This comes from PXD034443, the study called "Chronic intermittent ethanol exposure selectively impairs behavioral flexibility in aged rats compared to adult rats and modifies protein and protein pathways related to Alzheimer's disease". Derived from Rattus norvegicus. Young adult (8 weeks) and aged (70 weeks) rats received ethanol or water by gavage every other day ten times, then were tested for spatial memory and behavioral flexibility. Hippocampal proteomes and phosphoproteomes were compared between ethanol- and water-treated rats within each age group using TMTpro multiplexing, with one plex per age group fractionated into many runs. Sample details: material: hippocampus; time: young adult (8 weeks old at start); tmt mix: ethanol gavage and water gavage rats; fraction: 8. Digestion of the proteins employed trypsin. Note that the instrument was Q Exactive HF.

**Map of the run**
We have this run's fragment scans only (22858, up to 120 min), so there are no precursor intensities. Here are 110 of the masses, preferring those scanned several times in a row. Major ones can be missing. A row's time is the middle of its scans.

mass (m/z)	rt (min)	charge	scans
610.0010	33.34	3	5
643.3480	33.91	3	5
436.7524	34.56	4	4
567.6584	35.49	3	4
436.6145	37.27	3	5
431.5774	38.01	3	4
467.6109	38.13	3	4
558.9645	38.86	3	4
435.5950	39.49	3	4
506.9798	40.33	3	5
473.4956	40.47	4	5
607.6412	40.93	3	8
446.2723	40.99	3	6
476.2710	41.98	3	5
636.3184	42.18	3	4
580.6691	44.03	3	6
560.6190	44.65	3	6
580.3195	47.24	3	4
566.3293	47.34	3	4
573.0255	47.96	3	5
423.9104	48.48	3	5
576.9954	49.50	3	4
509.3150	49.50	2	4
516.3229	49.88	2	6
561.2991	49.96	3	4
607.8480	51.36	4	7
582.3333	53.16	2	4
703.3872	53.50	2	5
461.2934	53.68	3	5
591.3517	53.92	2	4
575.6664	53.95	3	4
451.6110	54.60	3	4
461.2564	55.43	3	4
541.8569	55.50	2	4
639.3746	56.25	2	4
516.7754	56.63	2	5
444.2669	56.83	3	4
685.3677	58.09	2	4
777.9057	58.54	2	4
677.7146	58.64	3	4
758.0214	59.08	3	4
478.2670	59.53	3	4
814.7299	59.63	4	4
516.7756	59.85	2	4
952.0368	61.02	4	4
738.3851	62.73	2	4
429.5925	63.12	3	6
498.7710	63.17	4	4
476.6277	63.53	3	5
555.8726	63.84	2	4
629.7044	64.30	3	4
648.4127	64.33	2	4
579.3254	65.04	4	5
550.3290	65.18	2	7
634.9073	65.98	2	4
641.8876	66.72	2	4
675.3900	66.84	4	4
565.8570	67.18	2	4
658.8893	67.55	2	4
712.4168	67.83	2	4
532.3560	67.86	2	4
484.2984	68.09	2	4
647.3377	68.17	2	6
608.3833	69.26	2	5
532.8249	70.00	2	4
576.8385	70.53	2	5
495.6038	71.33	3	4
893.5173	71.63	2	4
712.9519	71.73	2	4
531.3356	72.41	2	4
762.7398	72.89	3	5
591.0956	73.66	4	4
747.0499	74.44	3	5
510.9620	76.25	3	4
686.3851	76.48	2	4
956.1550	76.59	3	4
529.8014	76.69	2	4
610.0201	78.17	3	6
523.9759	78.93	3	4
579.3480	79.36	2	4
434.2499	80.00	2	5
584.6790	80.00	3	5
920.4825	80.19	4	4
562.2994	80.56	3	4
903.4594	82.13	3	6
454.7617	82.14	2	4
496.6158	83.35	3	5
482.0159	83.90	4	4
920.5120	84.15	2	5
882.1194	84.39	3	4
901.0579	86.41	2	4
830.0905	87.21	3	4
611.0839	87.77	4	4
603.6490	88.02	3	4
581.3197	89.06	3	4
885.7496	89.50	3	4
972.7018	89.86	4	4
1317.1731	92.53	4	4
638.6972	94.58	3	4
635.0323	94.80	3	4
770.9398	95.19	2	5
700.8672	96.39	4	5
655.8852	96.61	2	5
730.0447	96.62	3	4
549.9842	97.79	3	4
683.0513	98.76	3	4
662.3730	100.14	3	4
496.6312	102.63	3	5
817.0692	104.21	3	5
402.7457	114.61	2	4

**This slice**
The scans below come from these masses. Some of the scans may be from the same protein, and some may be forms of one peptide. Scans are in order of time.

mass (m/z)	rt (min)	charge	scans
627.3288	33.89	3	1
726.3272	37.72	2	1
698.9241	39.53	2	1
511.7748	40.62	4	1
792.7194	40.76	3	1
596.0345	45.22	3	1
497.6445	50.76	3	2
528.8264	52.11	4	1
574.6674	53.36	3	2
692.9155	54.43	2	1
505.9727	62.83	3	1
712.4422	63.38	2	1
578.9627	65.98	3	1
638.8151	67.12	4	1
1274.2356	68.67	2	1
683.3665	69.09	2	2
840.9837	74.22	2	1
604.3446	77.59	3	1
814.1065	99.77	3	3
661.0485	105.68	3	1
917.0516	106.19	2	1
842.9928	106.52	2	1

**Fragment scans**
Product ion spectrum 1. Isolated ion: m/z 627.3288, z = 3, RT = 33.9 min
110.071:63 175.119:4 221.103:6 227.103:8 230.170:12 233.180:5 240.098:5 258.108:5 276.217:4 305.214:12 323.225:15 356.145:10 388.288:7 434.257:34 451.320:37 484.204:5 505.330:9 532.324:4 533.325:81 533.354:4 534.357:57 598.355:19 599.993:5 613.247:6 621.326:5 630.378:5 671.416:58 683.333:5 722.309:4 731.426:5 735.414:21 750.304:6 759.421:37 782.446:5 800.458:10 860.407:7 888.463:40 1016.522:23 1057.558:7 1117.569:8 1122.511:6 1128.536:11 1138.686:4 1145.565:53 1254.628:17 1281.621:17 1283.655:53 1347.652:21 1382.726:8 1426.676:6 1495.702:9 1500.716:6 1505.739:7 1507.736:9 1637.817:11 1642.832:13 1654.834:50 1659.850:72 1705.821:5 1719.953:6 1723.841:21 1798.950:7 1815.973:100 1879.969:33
Identified fragments: Imm-H = 110.071, cleaved tag = 305.214, int(PEE) = 356.145, b1 = 434.257, y1 = 451.320, int(PEEQ) = 484.204, a2 = 505.330, b2 = 533.325, y2-CH4SO = 534.357, y2 = 598.355, int(PEEQE) = 613.247, p-H2O 3+ = 621.326, b3 = 630.378, y3-CH4SO = 671.416, a4 = 731.426, y3 = 735.414, int(PEEQEH) = 750.304, b4 = 759.421, y4-CH4SO = 800.458, b5 = 888.463, b6 = 1016.522, y6-CH4SO = 1057.558, a7 = 1117.569, b7-NH3 = 1128.536, b7 = 1145.565, y8-CH4SO = 1283.655, y8 = 1347.652, y9-CH4SO = 1382.726, p = 1879.969
Interpretation: [TMTpro]-EVPEEQEHM[Oxidation]K[TMTpro] [firm, 99%]

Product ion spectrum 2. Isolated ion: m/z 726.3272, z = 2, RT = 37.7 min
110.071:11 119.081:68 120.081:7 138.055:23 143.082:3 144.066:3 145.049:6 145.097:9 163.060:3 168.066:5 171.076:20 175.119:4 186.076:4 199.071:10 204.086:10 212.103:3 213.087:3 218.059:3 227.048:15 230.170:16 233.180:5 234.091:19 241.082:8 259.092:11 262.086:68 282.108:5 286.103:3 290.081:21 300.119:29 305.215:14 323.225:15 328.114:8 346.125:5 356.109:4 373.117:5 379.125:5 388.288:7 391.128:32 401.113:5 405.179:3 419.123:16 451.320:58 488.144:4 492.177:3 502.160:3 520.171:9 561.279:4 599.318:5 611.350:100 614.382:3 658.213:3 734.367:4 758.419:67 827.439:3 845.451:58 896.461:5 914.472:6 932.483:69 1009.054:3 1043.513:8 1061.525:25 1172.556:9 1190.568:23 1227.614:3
Identified fragments: Imm-F = 120.081, a2 = 234.091, int(EE-H2O) = 241.082, int(EE) = 259.092, b2 = 262.086, int(C[Carbamidomethyl]E) = 290.081, cleaved tag = 305.215, int(EES-H2O) = 328.114, int(EES) = 346.125, b3-H2O = 373.117, b3 = 391.128, int(C[Carbamidomethyl]EE-H2O) = 401.113, int(C[Carbamidomethyl]EE) = 419.123, y1 = 451.320, a4 = 492.177, b4-H2O = 502.160, b4 = 520.171, y2 = 611.350, y3 = 758.419, y4-H2O = 827.439, y4 = 845.451, y5-H2O = 914.472, y5 = 932.483, y6-H2O = 1043.513, y6 = 1061.525, y7-H2O = 1172.556, y7 = 1190.568
Interpretation: TC[Carbamidomethyl]EESSFC[Carbamidomethyl]K[TMTpro] [firm, 99%]

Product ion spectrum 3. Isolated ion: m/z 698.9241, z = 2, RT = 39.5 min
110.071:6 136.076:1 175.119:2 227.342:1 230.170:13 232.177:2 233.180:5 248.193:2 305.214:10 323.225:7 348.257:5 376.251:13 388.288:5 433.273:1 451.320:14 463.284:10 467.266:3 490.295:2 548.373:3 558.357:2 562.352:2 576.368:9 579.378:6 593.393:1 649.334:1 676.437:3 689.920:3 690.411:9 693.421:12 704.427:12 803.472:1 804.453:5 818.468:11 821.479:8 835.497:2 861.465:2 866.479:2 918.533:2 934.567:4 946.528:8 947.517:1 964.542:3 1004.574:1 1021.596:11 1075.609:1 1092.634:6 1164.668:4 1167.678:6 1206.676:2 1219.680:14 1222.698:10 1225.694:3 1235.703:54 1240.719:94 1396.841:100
Identified fragments: cleaved tag = 305.214, a1 = 348.257, b1 = 376.251, y1 = 451.320, b2 = 463.284, a3 = 548.373, b3-H2O = 558.357, y2-NH3 = 562.352, b3 = 576.368, y2 = 579.378, p-H2O 2+ = 689.920, p-NH3 2+ = 690.411, y3 = 693.421, b4 = 704.427, y4-H2O = 803.472, y4-NH3 = 804.453, b5 = 818.468, y4 = 821.479, a6 = 918.533, y5 = 934.567, b6 = 946.528, y6-NH3 = 1004.574, y6 = 1021.596, p = 1396.841
Interpretation: [TMTpro]-ASLQNQK[TMTpro] [firm, 99%]

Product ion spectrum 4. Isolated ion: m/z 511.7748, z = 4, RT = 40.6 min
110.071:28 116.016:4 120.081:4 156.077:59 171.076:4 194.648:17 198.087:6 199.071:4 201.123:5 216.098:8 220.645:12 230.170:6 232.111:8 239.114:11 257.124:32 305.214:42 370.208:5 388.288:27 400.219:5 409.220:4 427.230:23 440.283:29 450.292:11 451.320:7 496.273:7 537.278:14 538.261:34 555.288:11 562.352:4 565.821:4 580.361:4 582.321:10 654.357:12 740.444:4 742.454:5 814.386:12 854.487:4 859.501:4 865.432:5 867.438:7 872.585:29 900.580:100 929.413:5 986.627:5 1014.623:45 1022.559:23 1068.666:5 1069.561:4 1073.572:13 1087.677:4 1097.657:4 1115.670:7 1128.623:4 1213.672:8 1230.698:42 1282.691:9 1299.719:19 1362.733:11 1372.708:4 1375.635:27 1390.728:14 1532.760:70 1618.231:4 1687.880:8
Identified fragments: Imm-H = 110.071, y1 = 156.077, int(NT-H2O) = 198.087, int(NT) = 216.098, y2-H2O = 239.114, y2 = 257.124, cleaved tag = 305.214, y3 = 370.208, int(QGLT) = 400.219, y4-H2O = 409.220, y4 = 427.230, y5-H2O = 537.278, y5-NH3 = 538.261, y5 = 555.288, y6 = 654.357, y7 = 814.386, a2 = 872.585, b2 = 900.580, y8 = 929.413, a3 = 986.627, b3 = 1014.623, a4 = 1087.677, b4-H2O = 1097.657, b4 = 1115.670, b5-NH3 = 1213.672, b5 = 1230.698, a6 = 1362.733, b6-H2O = 1372.708, b6 = 1390.728
Interpretation: [TMTpro]-K[TMTpro]YNTDC[Carbamidomethyl]VQGLTH [firm, 99%]

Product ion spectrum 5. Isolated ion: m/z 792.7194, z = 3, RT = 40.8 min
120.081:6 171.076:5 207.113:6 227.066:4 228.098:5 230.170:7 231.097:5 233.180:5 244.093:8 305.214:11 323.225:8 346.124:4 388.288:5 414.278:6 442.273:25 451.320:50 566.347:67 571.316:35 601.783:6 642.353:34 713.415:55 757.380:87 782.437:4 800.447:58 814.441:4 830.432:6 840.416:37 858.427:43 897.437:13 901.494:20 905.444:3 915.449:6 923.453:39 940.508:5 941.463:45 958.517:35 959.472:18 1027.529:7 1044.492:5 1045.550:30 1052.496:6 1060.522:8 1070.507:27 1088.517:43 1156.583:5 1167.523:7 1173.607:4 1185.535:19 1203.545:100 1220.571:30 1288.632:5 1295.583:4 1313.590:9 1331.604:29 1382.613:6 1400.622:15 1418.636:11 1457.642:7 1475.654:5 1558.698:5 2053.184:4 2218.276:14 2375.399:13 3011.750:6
Identified fragments: Imm-F = 120.081, int(TE) = 231.097, int(DQ) = 244.093, cleaved tag = 305.214, int(TED) = 346.124, a1 = 414.278, b1 = 442.273, y1 = 451.320, y2 = 566.347, b2 = 571.316, b3 = 642.353, y3 = 713.415, b4 = 757.380, y4-H2O = 782.437, y4 = 800.447, a5 = 830.432, b5-H2O = 840.416, b5 = 858.427, y5 = 901.494, y6-H2O = 940.508, b6-H2O = 941.463, y6 = 958.517, b6 = 959.472, y7-H2O = 1027.529, y7 = 1045.550, a7 = 1060.522, b7-H2O = 1070.507, b7 = 1088.517, y8-NH3 = 1156.583, y8 = 1173.607, b8-H2O = 1185.535, b8 = 1203.545, y9 = 1288.632, b9-H2O = 1313.590, b9 = 1331.604, b10-H2O = 1400.622, b10 = 1418.636, b11-H2O = 1457.642, b11 = 1475.654, b12-H2O = 1558.698
Interpretation: [TMTpro]-HEADTTEDQSGTSFDK[TMTpro] [firm, 99%]

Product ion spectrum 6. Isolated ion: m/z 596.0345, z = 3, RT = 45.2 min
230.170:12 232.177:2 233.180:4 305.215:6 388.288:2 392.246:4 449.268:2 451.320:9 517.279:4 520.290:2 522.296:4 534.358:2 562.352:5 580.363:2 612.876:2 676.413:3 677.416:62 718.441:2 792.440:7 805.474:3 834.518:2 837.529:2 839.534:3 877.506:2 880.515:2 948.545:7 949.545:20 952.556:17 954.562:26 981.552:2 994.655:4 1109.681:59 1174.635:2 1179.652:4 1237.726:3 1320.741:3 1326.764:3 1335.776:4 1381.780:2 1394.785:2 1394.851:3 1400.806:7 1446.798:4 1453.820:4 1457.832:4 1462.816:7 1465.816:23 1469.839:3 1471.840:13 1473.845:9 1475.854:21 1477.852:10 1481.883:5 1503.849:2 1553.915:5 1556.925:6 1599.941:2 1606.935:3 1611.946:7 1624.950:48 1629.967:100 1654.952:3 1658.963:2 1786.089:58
Identified fragments: cleaved tag = 305.215, b1 = 392.246, b2 = 449.268, y1 = 451.320, a3 = 534.358, b3 = 562.352, y2 = 580.363, y5 2+ = 612.876, y3 = 677.416, int(GLK[TMTpro]D) = 718.441, y4 = 792.440, b4 = 994.655, b5 = 1109.681, b7 = 1335.776, y7 = 1394.851, p = 1786.089
Interpretation: [TMTpro]-SGLK[TMTpro]DPEK[TMTpro] [firm, 99%]

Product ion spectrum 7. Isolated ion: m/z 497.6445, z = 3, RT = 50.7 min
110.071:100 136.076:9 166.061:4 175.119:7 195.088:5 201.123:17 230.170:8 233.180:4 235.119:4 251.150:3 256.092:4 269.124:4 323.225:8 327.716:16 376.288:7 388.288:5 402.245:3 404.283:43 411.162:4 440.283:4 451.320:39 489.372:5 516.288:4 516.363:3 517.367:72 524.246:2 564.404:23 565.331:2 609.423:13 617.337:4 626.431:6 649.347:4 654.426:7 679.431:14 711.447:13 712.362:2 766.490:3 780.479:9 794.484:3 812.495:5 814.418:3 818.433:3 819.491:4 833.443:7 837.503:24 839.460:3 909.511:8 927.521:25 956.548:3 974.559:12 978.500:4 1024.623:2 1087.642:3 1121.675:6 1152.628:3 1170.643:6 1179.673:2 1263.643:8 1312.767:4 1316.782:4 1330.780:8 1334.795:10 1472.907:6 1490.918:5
Identified fragments: Imm-H = 110.071, int(HG) = 195.088, int(IH) = 251.150, b3 2+ = 327.716, a1 = 376.288, b1 = 404.283, int(HGTD) = 411.162, y1 = 451.320, a2 = 489.372, b2 = 517.367, y2 = 564.404, a3 = 626.431, b3 = 654.426, y3 = 679.431, b4 = 711.447, y4 = 780.479, b5-H2O = 794.484, b5 = 812.495, y5-H2O = 819.491, y5 = 837.503, b6-H2O = 909.511, b6 = 927.521, y6-H2O = 956.548, y6 = 974.559, y7 = 1087.642, p = 1490.918
Interpretation: [TMTpro]-VIHGTDLK[TMTpro] [firm, 99%]

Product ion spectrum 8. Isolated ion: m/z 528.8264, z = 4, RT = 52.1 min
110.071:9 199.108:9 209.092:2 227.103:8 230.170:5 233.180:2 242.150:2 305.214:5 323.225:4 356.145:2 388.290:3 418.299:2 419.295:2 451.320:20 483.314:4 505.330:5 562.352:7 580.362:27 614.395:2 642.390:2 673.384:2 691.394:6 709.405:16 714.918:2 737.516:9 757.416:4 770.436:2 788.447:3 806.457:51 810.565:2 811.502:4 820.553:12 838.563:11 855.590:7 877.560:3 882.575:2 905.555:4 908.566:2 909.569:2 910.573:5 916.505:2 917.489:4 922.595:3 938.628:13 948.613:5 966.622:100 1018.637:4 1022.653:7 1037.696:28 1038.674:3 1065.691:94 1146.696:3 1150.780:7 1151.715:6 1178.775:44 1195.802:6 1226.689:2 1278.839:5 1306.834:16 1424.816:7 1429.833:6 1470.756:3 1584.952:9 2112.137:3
Identified fragments: int(PE-CO) = 199.108, int(PE-H2O) = 209.092, int(PE) = 227.103, int(LQ) = 242.150, cleaved tag = 305.214, int(PEE) = 356.145, y1 = 451.320, y2-H2O = 562.352, y2 = 580.362, y3-H2O = 691.394, y3 = 709.405, b1 = 737.516, y4-H2O = 788.447, y4 = 806.457, a2 = 810.565, b2-H2O = 820.553, b2 = 838.563, y5-H2O = 916.505, y5-NH3 = 917.489, a3 = 938.628, b3-H2O = 948.613, b3 = 966.622, a4 = 1037.696, b4 = 1065.691, a5 = 1150.780, b5 = 1178.775, a6 = 1278.839, b6 = 1306.834
Interpretation: [TMTpro]-K[TMTpro]TQVLQPEEK[TMTpro] [firm, 99%]

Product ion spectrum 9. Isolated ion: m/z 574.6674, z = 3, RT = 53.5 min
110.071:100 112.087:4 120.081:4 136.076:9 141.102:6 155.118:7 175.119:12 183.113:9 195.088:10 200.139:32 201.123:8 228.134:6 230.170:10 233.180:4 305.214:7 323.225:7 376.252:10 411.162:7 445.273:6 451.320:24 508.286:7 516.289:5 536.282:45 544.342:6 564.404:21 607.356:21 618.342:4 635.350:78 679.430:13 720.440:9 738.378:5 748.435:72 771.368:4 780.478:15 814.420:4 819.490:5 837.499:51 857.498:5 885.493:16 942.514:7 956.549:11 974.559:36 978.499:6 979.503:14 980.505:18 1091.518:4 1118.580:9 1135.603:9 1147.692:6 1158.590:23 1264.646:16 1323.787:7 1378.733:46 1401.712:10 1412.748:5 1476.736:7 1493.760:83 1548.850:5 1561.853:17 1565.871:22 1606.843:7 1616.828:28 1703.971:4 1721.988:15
Compared with scan 7, this peptide measures about 231.07 Da heavier. The peaks in common include scan 7's y1, y2, y3, y4, y5 and y6. Moved by the same mass: that scan's b1 to 635.350 (b3 here), b2 to 748.435 (b4 here), b3 to 885.493 (b5 here), b4 to 942.514 (b6 here), b6 to 1158.590 (b8 here).
Identified fragments: Imm-H = 110.071, int(HG) = 195.088, cleaved tag = 305.214, b1 = 376.252, int(HGTD) = 411.162, y1 = 451.320, a2 = 508.286, b2 = 536.282, y2 = 564.404, a3 = 607.356, b3 = 635.350, y3 = 679.430, a4 = 720.440, b4 = 748.435, y4 = 780.478, y5-H2O = 819.490, y5 = 837.499, a5 = 857.498, b5 = 885.493, b6 = 942.514, y6-H2O = 956.549, y6 = 974.559, b8 = 1158.590, p = 1721.988
Interpretation: [TMTpro]-AC[Carbamidomethyl]VIHGTDLK[TMTpro] [firm, 99%]

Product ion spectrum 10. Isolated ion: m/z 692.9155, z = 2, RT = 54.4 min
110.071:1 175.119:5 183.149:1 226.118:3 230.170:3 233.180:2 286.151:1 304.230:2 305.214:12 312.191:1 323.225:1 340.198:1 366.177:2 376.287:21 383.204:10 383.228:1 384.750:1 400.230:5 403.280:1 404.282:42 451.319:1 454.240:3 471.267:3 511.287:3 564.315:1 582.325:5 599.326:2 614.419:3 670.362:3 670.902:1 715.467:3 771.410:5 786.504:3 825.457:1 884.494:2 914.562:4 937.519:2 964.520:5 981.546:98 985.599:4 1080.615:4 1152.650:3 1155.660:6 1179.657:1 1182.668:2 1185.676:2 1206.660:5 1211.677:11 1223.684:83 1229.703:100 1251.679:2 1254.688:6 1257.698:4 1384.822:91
Identified fragments: y1 = 175.119, y2-NH3 = 286.151, cleaved tag = 305.214, int(PLT) = 312.191, a1 = 376.287, y3-NH3 = 383.204, int(PLTA) = 383.228, y3 = 400.230, b1 = 404.282, y4-NH3 = 454.240, y4 = 471.267, int(PLTAQ) = 511.287, int(PLTAQA) = 582.325, y5 = 599.326, b3 = 614.419, y6 = 670.362, b4 = 715.467, y7 = 771.410, b5 = 786.504, y8 = 884.494, b6 = 914.562, y9-NH3 = 964.520, y9 = 981.546, b7 = 985.599, p = 1384.822
Interpretation: [TMTpro]-VPLTAQAPQR [firm, 99%]

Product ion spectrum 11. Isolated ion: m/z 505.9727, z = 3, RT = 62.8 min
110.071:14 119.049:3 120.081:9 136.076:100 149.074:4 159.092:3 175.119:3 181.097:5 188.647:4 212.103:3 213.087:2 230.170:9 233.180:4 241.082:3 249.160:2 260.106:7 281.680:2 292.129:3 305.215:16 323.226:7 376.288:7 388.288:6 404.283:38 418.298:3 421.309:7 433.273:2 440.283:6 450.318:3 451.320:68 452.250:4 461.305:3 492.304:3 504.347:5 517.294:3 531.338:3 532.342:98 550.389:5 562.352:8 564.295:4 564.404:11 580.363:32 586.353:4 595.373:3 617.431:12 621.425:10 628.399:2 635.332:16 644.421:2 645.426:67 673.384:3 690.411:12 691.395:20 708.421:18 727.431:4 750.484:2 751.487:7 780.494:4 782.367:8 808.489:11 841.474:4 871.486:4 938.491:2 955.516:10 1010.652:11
Identified fragments: Imm-Y = 136.076, y2-H2O 2+ = 281.680, int(YQ) = 292.129, cleaved tag = 305.215, a1 = 376.288, b1 = 404.283, y1 = 451.320, a2 = 504.347, b2 = 532.342, y2-H2O = 562.352, y2 = 580.363, a3 = 617.431, b3-NH3 = 628.399, b3 = 645.426, y3-H2O = 690.411, y3-NH3 = 691.395, y3 = 708.421, a4 = 780.494, b4 = 808.489, y4 = 871.486
Interpretation: [TMTpro]-VQLYQEK[TMTpro] [firm, 99%]

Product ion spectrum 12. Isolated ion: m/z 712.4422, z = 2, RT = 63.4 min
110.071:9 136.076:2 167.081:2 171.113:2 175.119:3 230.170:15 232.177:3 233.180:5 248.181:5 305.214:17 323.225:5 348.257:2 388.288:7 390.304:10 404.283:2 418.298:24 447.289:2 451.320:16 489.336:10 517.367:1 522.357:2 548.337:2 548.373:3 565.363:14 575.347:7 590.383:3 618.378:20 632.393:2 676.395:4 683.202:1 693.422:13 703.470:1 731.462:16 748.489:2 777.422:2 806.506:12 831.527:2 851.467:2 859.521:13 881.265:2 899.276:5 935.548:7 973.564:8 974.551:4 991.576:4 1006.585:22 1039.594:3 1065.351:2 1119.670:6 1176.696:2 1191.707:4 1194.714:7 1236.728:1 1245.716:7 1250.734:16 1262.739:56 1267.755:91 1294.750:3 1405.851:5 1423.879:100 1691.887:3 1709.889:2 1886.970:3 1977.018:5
Identified fragments: cleaved tag = 305.214, a1 = 390.304, b1 = 418.298, y1 = 451.320, b2 = 489.336, y2-NH3 = 548.337, y2 = 565.363, a3 = 590.383, b3 = 618.378, y3-NH3 = 676.395, y3 = 693.422, a4 = 703.470, b4 = 731.462, y4 = 806.506, a5 = 831.527, b5 = 859.521, y5 = 935.548, b6 = 973.564, y6 = 1006.585, p = 1423.879
Interpretation: [TMTpro]-IAELQNK[TMTpro] [firm, 99%]

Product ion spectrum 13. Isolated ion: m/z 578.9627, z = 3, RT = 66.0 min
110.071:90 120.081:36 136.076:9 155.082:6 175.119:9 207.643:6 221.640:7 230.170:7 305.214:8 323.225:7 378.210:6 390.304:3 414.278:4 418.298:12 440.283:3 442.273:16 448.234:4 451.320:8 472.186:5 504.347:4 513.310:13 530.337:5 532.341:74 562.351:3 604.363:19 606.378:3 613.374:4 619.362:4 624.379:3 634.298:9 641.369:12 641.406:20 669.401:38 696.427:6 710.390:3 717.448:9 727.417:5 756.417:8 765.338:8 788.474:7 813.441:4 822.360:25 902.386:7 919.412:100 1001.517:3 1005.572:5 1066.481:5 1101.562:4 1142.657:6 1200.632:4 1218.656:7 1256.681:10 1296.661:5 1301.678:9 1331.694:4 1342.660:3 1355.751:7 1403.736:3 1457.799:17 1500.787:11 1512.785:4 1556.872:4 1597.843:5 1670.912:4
Identified fragments: Imm-H = 110.071, Imm-F = 120.081, int(PG) = 155.082, y1 = 175.119, cleaved tag = 305.214, a1 = 390.304, b1 = 418.298, y3 = 448.234, int(PGMGE) = 472.186, a2 = 504.347, b2 = 532.341, y5 = 634.298, a3 = 641.406, b3 = 669.401, y6 = 765.338, y7 = 822.360, y8-NH3 = 902.386, y8 = 919.412, y9 = 1066.481
Interpretation: [TMTpro]-INHFPGMGEIC[Carbamidomethyl]R [firm, 99%]

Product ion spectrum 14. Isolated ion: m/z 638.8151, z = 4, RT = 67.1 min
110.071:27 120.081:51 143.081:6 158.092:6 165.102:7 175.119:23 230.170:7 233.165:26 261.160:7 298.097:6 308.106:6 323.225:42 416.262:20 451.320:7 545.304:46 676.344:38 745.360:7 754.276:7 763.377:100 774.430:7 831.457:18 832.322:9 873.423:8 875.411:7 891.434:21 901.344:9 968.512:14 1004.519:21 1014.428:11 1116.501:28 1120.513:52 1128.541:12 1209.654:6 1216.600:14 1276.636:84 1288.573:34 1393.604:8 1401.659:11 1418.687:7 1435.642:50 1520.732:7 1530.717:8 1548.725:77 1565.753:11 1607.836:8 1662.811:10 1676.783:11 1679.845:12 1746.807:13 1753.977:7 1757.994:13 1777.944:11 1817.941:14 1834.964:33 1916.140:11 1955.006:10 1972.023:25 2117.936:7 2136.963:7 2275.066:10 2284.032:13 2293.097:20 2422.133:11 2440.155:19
Identified fragments: Imm-H = 110.071, Imm-F = 120.081, y1-NH3 = 158.092, y1 = 175.119, y3 = 416.262, y4 = 545.304, y5 = 676.344, y6-H2O = 745.360, y6 = 763.377, y7-H2O = 873.423, y7 = 891.434, y8 = 1004.519, y10 = 1216.600, a11 = 1520.732, b11-H2O = 1530.717, b11 = 1548.725, y18-NH3 = 2117.936
Interpretation: [TMTpro]-IFC[Carbamidomethyl]C[Carbamidomethyl]HGGLSPDLQSMEQIR [good, 90%]

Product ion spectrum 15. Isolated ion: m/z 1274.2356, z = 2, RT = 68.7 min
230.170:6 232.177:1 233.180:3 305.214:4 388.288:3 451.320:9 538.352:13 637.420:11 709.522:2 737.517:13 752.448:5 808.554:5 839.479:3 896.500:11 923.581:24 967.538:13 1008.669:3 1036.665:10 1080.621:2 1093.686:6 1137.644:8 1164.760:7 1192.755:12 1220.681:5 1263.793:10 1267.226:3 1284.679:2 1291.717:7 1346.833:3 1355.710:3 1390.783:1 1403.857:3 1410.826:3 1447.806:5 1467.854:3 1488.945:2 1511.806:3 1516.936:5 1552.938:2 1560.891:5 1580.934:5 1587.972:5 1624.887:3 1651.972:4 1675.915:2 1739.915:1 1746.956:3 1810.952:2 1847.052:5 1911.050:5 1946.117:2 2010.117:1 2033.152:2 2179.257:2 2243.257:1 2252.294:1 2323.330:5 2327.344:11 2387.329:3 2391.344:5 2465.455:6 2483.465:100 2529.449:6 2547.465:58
Identified fragments: cleaved tag = 305.214, y1 = 451.320, y2 = 538.352, y3 = 637.420, a1 = 709.522, b1 = 737.517, y4 = 752.448, b2 = 808.554, y5 = 839.479, y6 = 896.500, b3 = 923.581, y7 = 967.538, a4 = 1008.669, b4 = 1036.665, y8 = 1080.621, b5 = 1093.686, y9 = 1137.644, a6 = 1164.760, b6 = 1192.755, y10-CH4SO = 1220.681, b7 = 1263.793, y10 = 1284.679, y11-CH4SO = 1291.717, b8-CH4SO = 1346.833, y11 = 1355.710, y12-CH4SO = 1390.783, b9-CH4SO = 1403.857, b8 = 1410.826, y13-CH4SO = 1447.806, b9 = 1467.854, y13 = 1511.806, b10-CH4SO = 1516.936, a10 = 1552.938, y14-CH4SO = 1560.891, b10 = 1580.934, b11-CH4SO = 1587.972, y14 = 1624.887, b11 = 1651.972, y15-CH4SO = 1675.915, y15 = 1739.915, y16-CH4SO = 1746.956, y16 = 1810.952, b14-CH4SO = 1847.052, b14 = 1911.050, b15-CH4SO = 1946.117, b15 = 2010.117, b16-CH4SO = 2033.152, p = 2547.465
Interpretation: [TMTpro]-K[TMTpro]ADIGVAM[Oxidation]GIAGSDVSK[TMTpro] [firm, 99%]

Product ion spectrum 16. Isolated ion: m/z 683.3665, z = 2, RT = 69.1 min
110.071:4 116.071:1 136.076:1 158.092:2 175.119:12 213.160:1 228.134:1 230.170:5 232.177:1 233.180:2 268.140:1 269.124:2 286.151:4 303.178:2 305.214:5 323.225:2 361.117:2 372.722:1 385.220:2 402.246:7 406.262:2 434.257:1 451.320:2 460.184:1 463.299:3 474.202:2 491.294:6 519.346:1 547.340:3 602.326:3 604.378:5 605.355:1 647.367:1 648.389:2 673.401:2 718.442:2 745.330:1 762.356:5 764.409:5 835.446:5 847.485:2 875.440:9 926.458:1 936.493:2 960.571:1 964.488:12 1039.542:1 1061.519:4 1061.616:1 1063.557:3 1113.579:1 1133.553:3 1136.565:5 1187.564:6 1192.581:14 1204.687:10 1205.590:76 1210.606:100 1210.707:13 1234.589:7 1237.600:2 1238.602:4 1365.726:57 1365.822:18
Identified fragments: y1-NH3 = 158.092, y1 = 175.119, y2-NH3 = 286.151, y2 = 303.178, cleaved tag = 305.214, y3-NH3 = 385.220, y3 = 402.246, a1 = 463.299, b1 = 491.294, y5 = 602.326, b2 = 604.378, y6-NH3 = 745.330, y6 = 762.356, b3 = 764.409, b4 = 835.446, y7 = 875.440, a5 = 936.493, b5 = 964.488, b6 = 1063.557, p = 1365.726
Interpretation: [TMTpro]-WLC[Carbamidomethyl]AEVQR [firm, 99%]

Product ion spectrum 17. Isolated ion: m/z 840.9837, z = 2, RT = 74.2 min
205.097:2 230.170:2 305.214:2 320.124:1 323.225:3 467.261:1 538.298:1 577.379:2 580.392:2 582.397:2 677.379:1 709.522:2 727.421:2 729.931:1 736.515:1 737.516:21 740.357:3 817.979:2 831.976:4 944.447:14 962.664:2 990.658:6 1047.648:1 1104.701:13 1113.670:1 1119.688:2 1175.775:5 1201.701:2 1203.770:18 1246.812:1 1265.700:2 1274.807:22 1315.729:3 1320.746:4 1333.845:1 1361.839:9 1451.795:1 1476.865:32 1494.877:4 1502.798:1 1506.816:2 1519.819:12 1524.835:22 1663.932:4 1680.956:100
Identified fragments: y1 = 205.097, cleaved tag = 305.214, y2 = 320.124, int(PGVNV) = 467.261, int(PGVNVA) = 538.298, a1 = 709.522, b9-H2O 2+ = 729.931, b1 = 737.516, p-H2O 2+ = 831.976, y9 = 944.447, a4 = 962.664, b4 = 990.658, b5 = 1104.701, a6 = 1175.775, b6 = 1203.770, a7 = 1246.812, b7 = 1274.807, a8 = 1333.845, b8 = 1361.839, b9 = 1476.865, p = 1680.956
Interpretation: [TMTpro]-K[TMTpro]PGVNVASDW [firm, 99%]

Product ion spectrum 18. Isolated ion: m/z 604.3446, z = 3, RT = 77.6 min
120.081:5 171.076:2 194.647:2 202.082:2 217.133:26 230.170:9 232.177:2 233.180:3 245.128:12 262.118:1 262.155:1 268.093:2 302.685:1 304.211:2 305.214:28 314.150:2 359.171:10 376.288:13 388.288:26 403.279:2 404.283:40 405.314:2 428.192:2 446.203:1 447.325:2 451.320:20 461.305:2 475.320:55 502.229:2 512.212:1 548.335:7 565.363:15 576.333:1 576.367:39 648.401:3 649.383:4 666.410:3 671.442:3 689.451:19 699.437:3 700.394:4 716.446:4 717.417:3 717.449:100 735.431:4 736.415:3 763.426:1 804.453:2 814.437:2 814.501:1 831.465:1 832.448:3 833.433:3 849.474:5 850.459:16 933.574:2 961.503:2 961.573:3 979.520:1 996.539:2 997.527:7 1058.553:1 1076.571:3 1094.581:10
Identified fragments: nothing assigned
Interpretation: no reliable match

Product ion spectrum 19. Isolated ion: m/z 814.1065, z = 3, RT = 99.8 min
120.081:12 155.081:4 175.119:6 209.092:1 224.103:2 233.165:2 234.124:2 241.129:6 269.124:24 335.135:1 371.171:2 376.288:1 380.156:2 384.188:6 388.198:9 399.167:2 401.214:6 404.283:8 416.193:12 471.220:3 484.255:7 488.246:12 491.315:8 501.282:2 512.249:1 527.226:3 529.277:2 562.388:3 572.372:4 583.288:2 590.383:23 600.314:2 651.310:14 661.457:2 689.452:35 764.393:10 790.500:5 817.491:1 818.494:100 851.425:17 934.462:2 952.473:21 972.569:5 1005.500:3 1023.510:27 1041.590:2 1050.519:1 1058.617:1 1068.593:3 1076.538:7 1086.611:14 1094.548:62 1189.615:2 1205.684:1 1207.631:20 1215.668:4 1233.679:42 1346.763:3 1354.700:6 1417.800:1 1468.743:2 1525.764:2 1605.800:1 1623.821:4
Identified fragments: Imm-F = 120.081, int(PG) = 155.081, y1 = 175.119, int(PGN) = 269.124, a1 = 376.288, y3-NH3 = 384.188, y3 = 401.214, b1 = 404.283, int(PGNF) = 416.193, y4-NH3 = 471.220, y4 = 488.246, b2 = 491.315, int(PGNFI) = 529.277, a3 = 562.388, b3-H2O = 572.372, b3 = 590.383, int(PGNFIA) = 600.314, y5 = 651.310, a4 = 661.457, b4 = 689.452, y6 = 764.393, a5 = 790.500, b5 = 818.494, y7 = 851.425, y8-H2O = 934.462, y8 = 952.473, b7 = 972.569, y9-H2O = 1005.500, y9 = 1023.510, a8 = 1058.617, b8-H2O = 1068.593, y10-H2O = 1076.538, b8 = 1086.611, y10 = 1094.548, y11-H2O = 1189.615, a9 = 1205.684, y11 = 1207.631, b9-H2O = 1215.668, b9 = 1233.679, b10 = 1346.763, y12 = 1354.700, b11 = 1417.800, y13 = 1468.743, y14 = 1525.764, y15-NH3 = 1605.800
Interpretation: [TMTpro]-VSVVEPGNFIAATSLYSPER [firm, 99%]

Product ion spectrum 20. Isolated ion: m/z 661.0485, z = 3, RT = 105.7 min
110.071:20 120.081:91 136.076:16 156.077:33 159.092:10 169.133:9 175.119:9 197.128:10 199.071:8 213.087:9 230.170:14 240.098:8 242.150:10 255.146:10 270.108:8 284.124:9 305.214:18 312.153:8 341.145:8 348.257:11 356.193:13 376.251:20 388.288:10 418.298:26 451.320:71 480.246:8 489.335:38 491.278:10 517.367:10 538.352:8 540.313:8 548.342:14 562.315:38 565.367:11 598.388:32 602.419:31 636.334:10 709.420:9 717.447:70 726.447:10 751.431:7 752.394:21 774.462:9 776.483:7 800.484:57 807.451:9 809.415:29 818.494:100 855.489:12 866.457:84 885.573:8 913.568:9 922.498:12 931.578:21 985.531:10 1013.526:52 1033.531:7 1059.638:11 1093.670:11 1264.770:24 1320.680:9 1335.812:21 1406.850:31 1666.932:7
Identified fragments: Imm-H = 110.071, y1 = 156.077, y2 = 255.146, int(GPD) = 270.108, int(PDA) = 284.124, cleaved tag = 305.214, int(GPDA) = 341.145, a1 = 348.257, y3 = 356.193, b1 = 376.251, b2 = 489.335, y5 = 540.313, b3 = 602.419, b4 = 717.447, y7 = 752.394, b5-H2O = 800.484, y8 = 809.415, b5 = 818.494, b6-H2O = 913.568, y9 = 922.498, b6 = 931.578, y10-NH3 = 1033.531, b7 = 1059.638
Interpretation: [TMTpro]-ALLDTLQLGPDALTVH [firm, 99%]

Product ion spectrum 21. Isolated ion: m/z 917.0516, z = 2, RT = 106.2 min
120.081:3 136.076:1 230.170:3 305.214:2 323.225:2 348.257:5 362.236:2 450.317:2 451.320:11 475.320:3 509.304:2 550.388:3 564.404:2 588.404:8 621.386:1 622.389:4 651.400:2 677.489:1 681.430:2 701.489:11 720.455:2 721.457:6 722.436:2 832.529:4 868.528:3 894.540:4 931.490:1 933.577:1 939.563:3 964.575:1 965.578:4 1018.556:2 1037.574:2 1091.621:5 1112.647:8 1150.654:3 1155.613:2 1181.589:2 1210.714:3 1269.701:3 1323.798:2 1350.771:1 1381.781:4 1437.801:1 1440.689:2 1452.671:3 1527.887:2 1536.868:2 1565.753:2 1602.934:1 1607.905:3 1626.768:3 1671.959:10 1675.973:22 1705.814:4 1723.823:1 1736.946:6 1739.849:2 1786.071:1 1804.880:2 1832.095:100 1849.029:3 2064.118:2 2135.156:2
Identified fragments: Imm-F = 120.081, cleaved tag = 305.214, b1 = 362.236, y1 = 451.320, b2 = 509.304, y2 = 564.404, b3 = 622.389, y3 = 677.489, b4 = 721.457, b5 = 868.528, y5 = 894.540, b6 = 939.563, y6 = 965.578, y7 = 1112.647, b9 = 1269.701
Interpretation: [TMTpro]-GFLVFAGC[Carbamidomethyl]LLK[TMTpro] [firm, 99%]

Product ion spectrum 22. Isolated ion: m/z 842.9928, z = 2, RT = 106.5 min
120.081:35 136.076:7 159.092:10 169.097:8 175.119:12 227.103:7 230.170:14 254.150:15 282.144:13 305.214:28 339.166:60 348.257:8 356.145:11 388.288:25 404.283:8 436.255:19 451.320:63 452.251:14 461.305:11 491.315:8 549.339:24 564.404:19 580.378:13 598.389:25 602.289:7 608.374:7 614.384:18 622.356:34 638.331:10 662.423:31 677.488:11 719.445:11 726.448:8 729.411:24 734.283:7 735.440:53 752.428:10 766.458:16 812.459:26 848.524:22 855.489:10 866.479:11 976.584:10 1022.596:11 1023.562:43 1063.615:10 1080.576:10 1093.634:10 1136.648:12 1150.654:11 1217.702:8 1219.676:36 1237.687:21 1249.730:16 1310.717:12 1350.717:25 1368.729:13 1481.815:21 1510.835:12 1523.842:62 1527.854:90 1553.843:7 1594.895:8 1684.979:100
Identified fragments: Imm-F = 120.081, y1 = 175.119, cleaved tag = 305.214, b1 = 436.255, b2 = 549.339, b3 = 662.423, y9 = 1023.562, y10 = 1136.648, y11 = 1249.730, p = 1684.979
Interpretation: [TMTpro]-MLLPSGSLFFLR [good, 90%]

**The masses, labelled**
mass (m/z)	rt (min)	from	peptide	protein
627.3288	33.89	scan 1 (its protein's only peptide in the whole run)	[TMTpro]-EVPEEQEHM[Oxidation]K[TMTpro]	Agpat5 (rests on one peptide)
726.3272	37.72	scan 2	TC[Carbamidomethyl]EESSFC[Carbamidomethyl]K[TMTpro]	Ganab
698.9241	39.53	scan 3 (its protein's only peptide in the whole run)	[TMTpro]-ASLQNQK[TMTpro]	Vps9d1 (rests on one peptide)
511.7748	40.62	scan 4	[TMTpro]-K[TMTpro]YNTDC[Carbamidomethyl]VQGLTH	Atp1a3
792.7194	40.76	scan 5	[TMTpro]-HEADTTEDQSGTSFDK[TMTpro]	Atp1a3
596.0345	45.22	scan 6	[TMTpro]-SGLK[TMTpro]DPEK[TMTpro]	Bdh1
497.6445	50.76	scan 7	[TMTpro]-VIHGTDLK[TMTpro]	Atp1a3
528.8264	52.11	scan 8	[TMTpro]-K[TMTpro]TQVLQPEEK[TMTpro]	Afg3l2
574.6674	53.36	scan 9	[TMTpro]-AC[Carbamidomethyl]VIHGTDLK[TMTpro]	Atp1a3
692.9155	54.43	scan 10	[TMTpro]-VPLTAQAPQR	Ppm1f
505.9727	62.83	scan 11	[TMTpro]-VQLYQEK[TMTpro]	Akap9
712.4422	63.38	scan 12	[TMTpro]-IAELQNK[TMTpro]	Tpr
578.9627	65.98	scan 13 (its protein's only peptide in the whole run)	[TMTpro]-INHFPGMGEIC[Carbamidomethyl]R	Ttll7 (rests on one peptide)
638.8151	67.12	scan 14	[TMTpro]-IFC[Carbamidomethyl]C[Carbamidomethyl]HGGLSPDLQSMEQIR	Ppp1cb (or a close relative)
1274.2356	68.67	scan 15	[TMTpro]-K[TMTpro]ADIGVAM[Oxidation]GIAGSDVSK[TMTpro]	Atp1a3
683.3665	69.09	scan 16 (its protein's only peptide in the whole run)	[TMTpro]-WLC[Carbamidomethyl]AEVQR	Tars3 (rests on one peptide)
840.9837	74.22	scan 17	[TMTpro]-K[TMTpro]PGVNVASDW	Ganab
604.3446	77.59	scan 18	no label	-
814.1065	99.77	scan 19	[TMTpro]-VSVVEPGNFIAATSLYSPER	Bdh1
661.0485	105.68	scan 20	[TMTpro]-ALLDTLQLGPDALTVH	Ganab
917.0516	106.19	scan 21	[TMTpro]-GFLVFAGC[Carbamidomethyl]LLK[TMTpro]	Bdh1
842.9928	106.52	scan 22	[TMTpro]-MLLPSGSLFFLR	Robo2

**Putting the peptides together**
- Scans 2, 17 and 20: 3 peptides of Glucosidase II alpha subunit (Ganab, D3ZAN3). These scans cover residues 40-48, 62-77 and 952-961 of its 966 residues.
- Scans 4, 5, 7, 9 and 15: 5 peptides of Sodium/potassium-transporting ATPase subunit alpha-3 (Atp1a3, P06687). These scans cover residues 44-55, 388-403, 652-661 and 717-733 of its 1013 residues.
- Scans 6, 19 and 21: 3 peptides of D-beta-hydroxybutyrate dehydrogenase, mitochondrial (Bdh1, P29147). These scans cover residues 79-89, 129-136 and 233-252 of its 343 residues.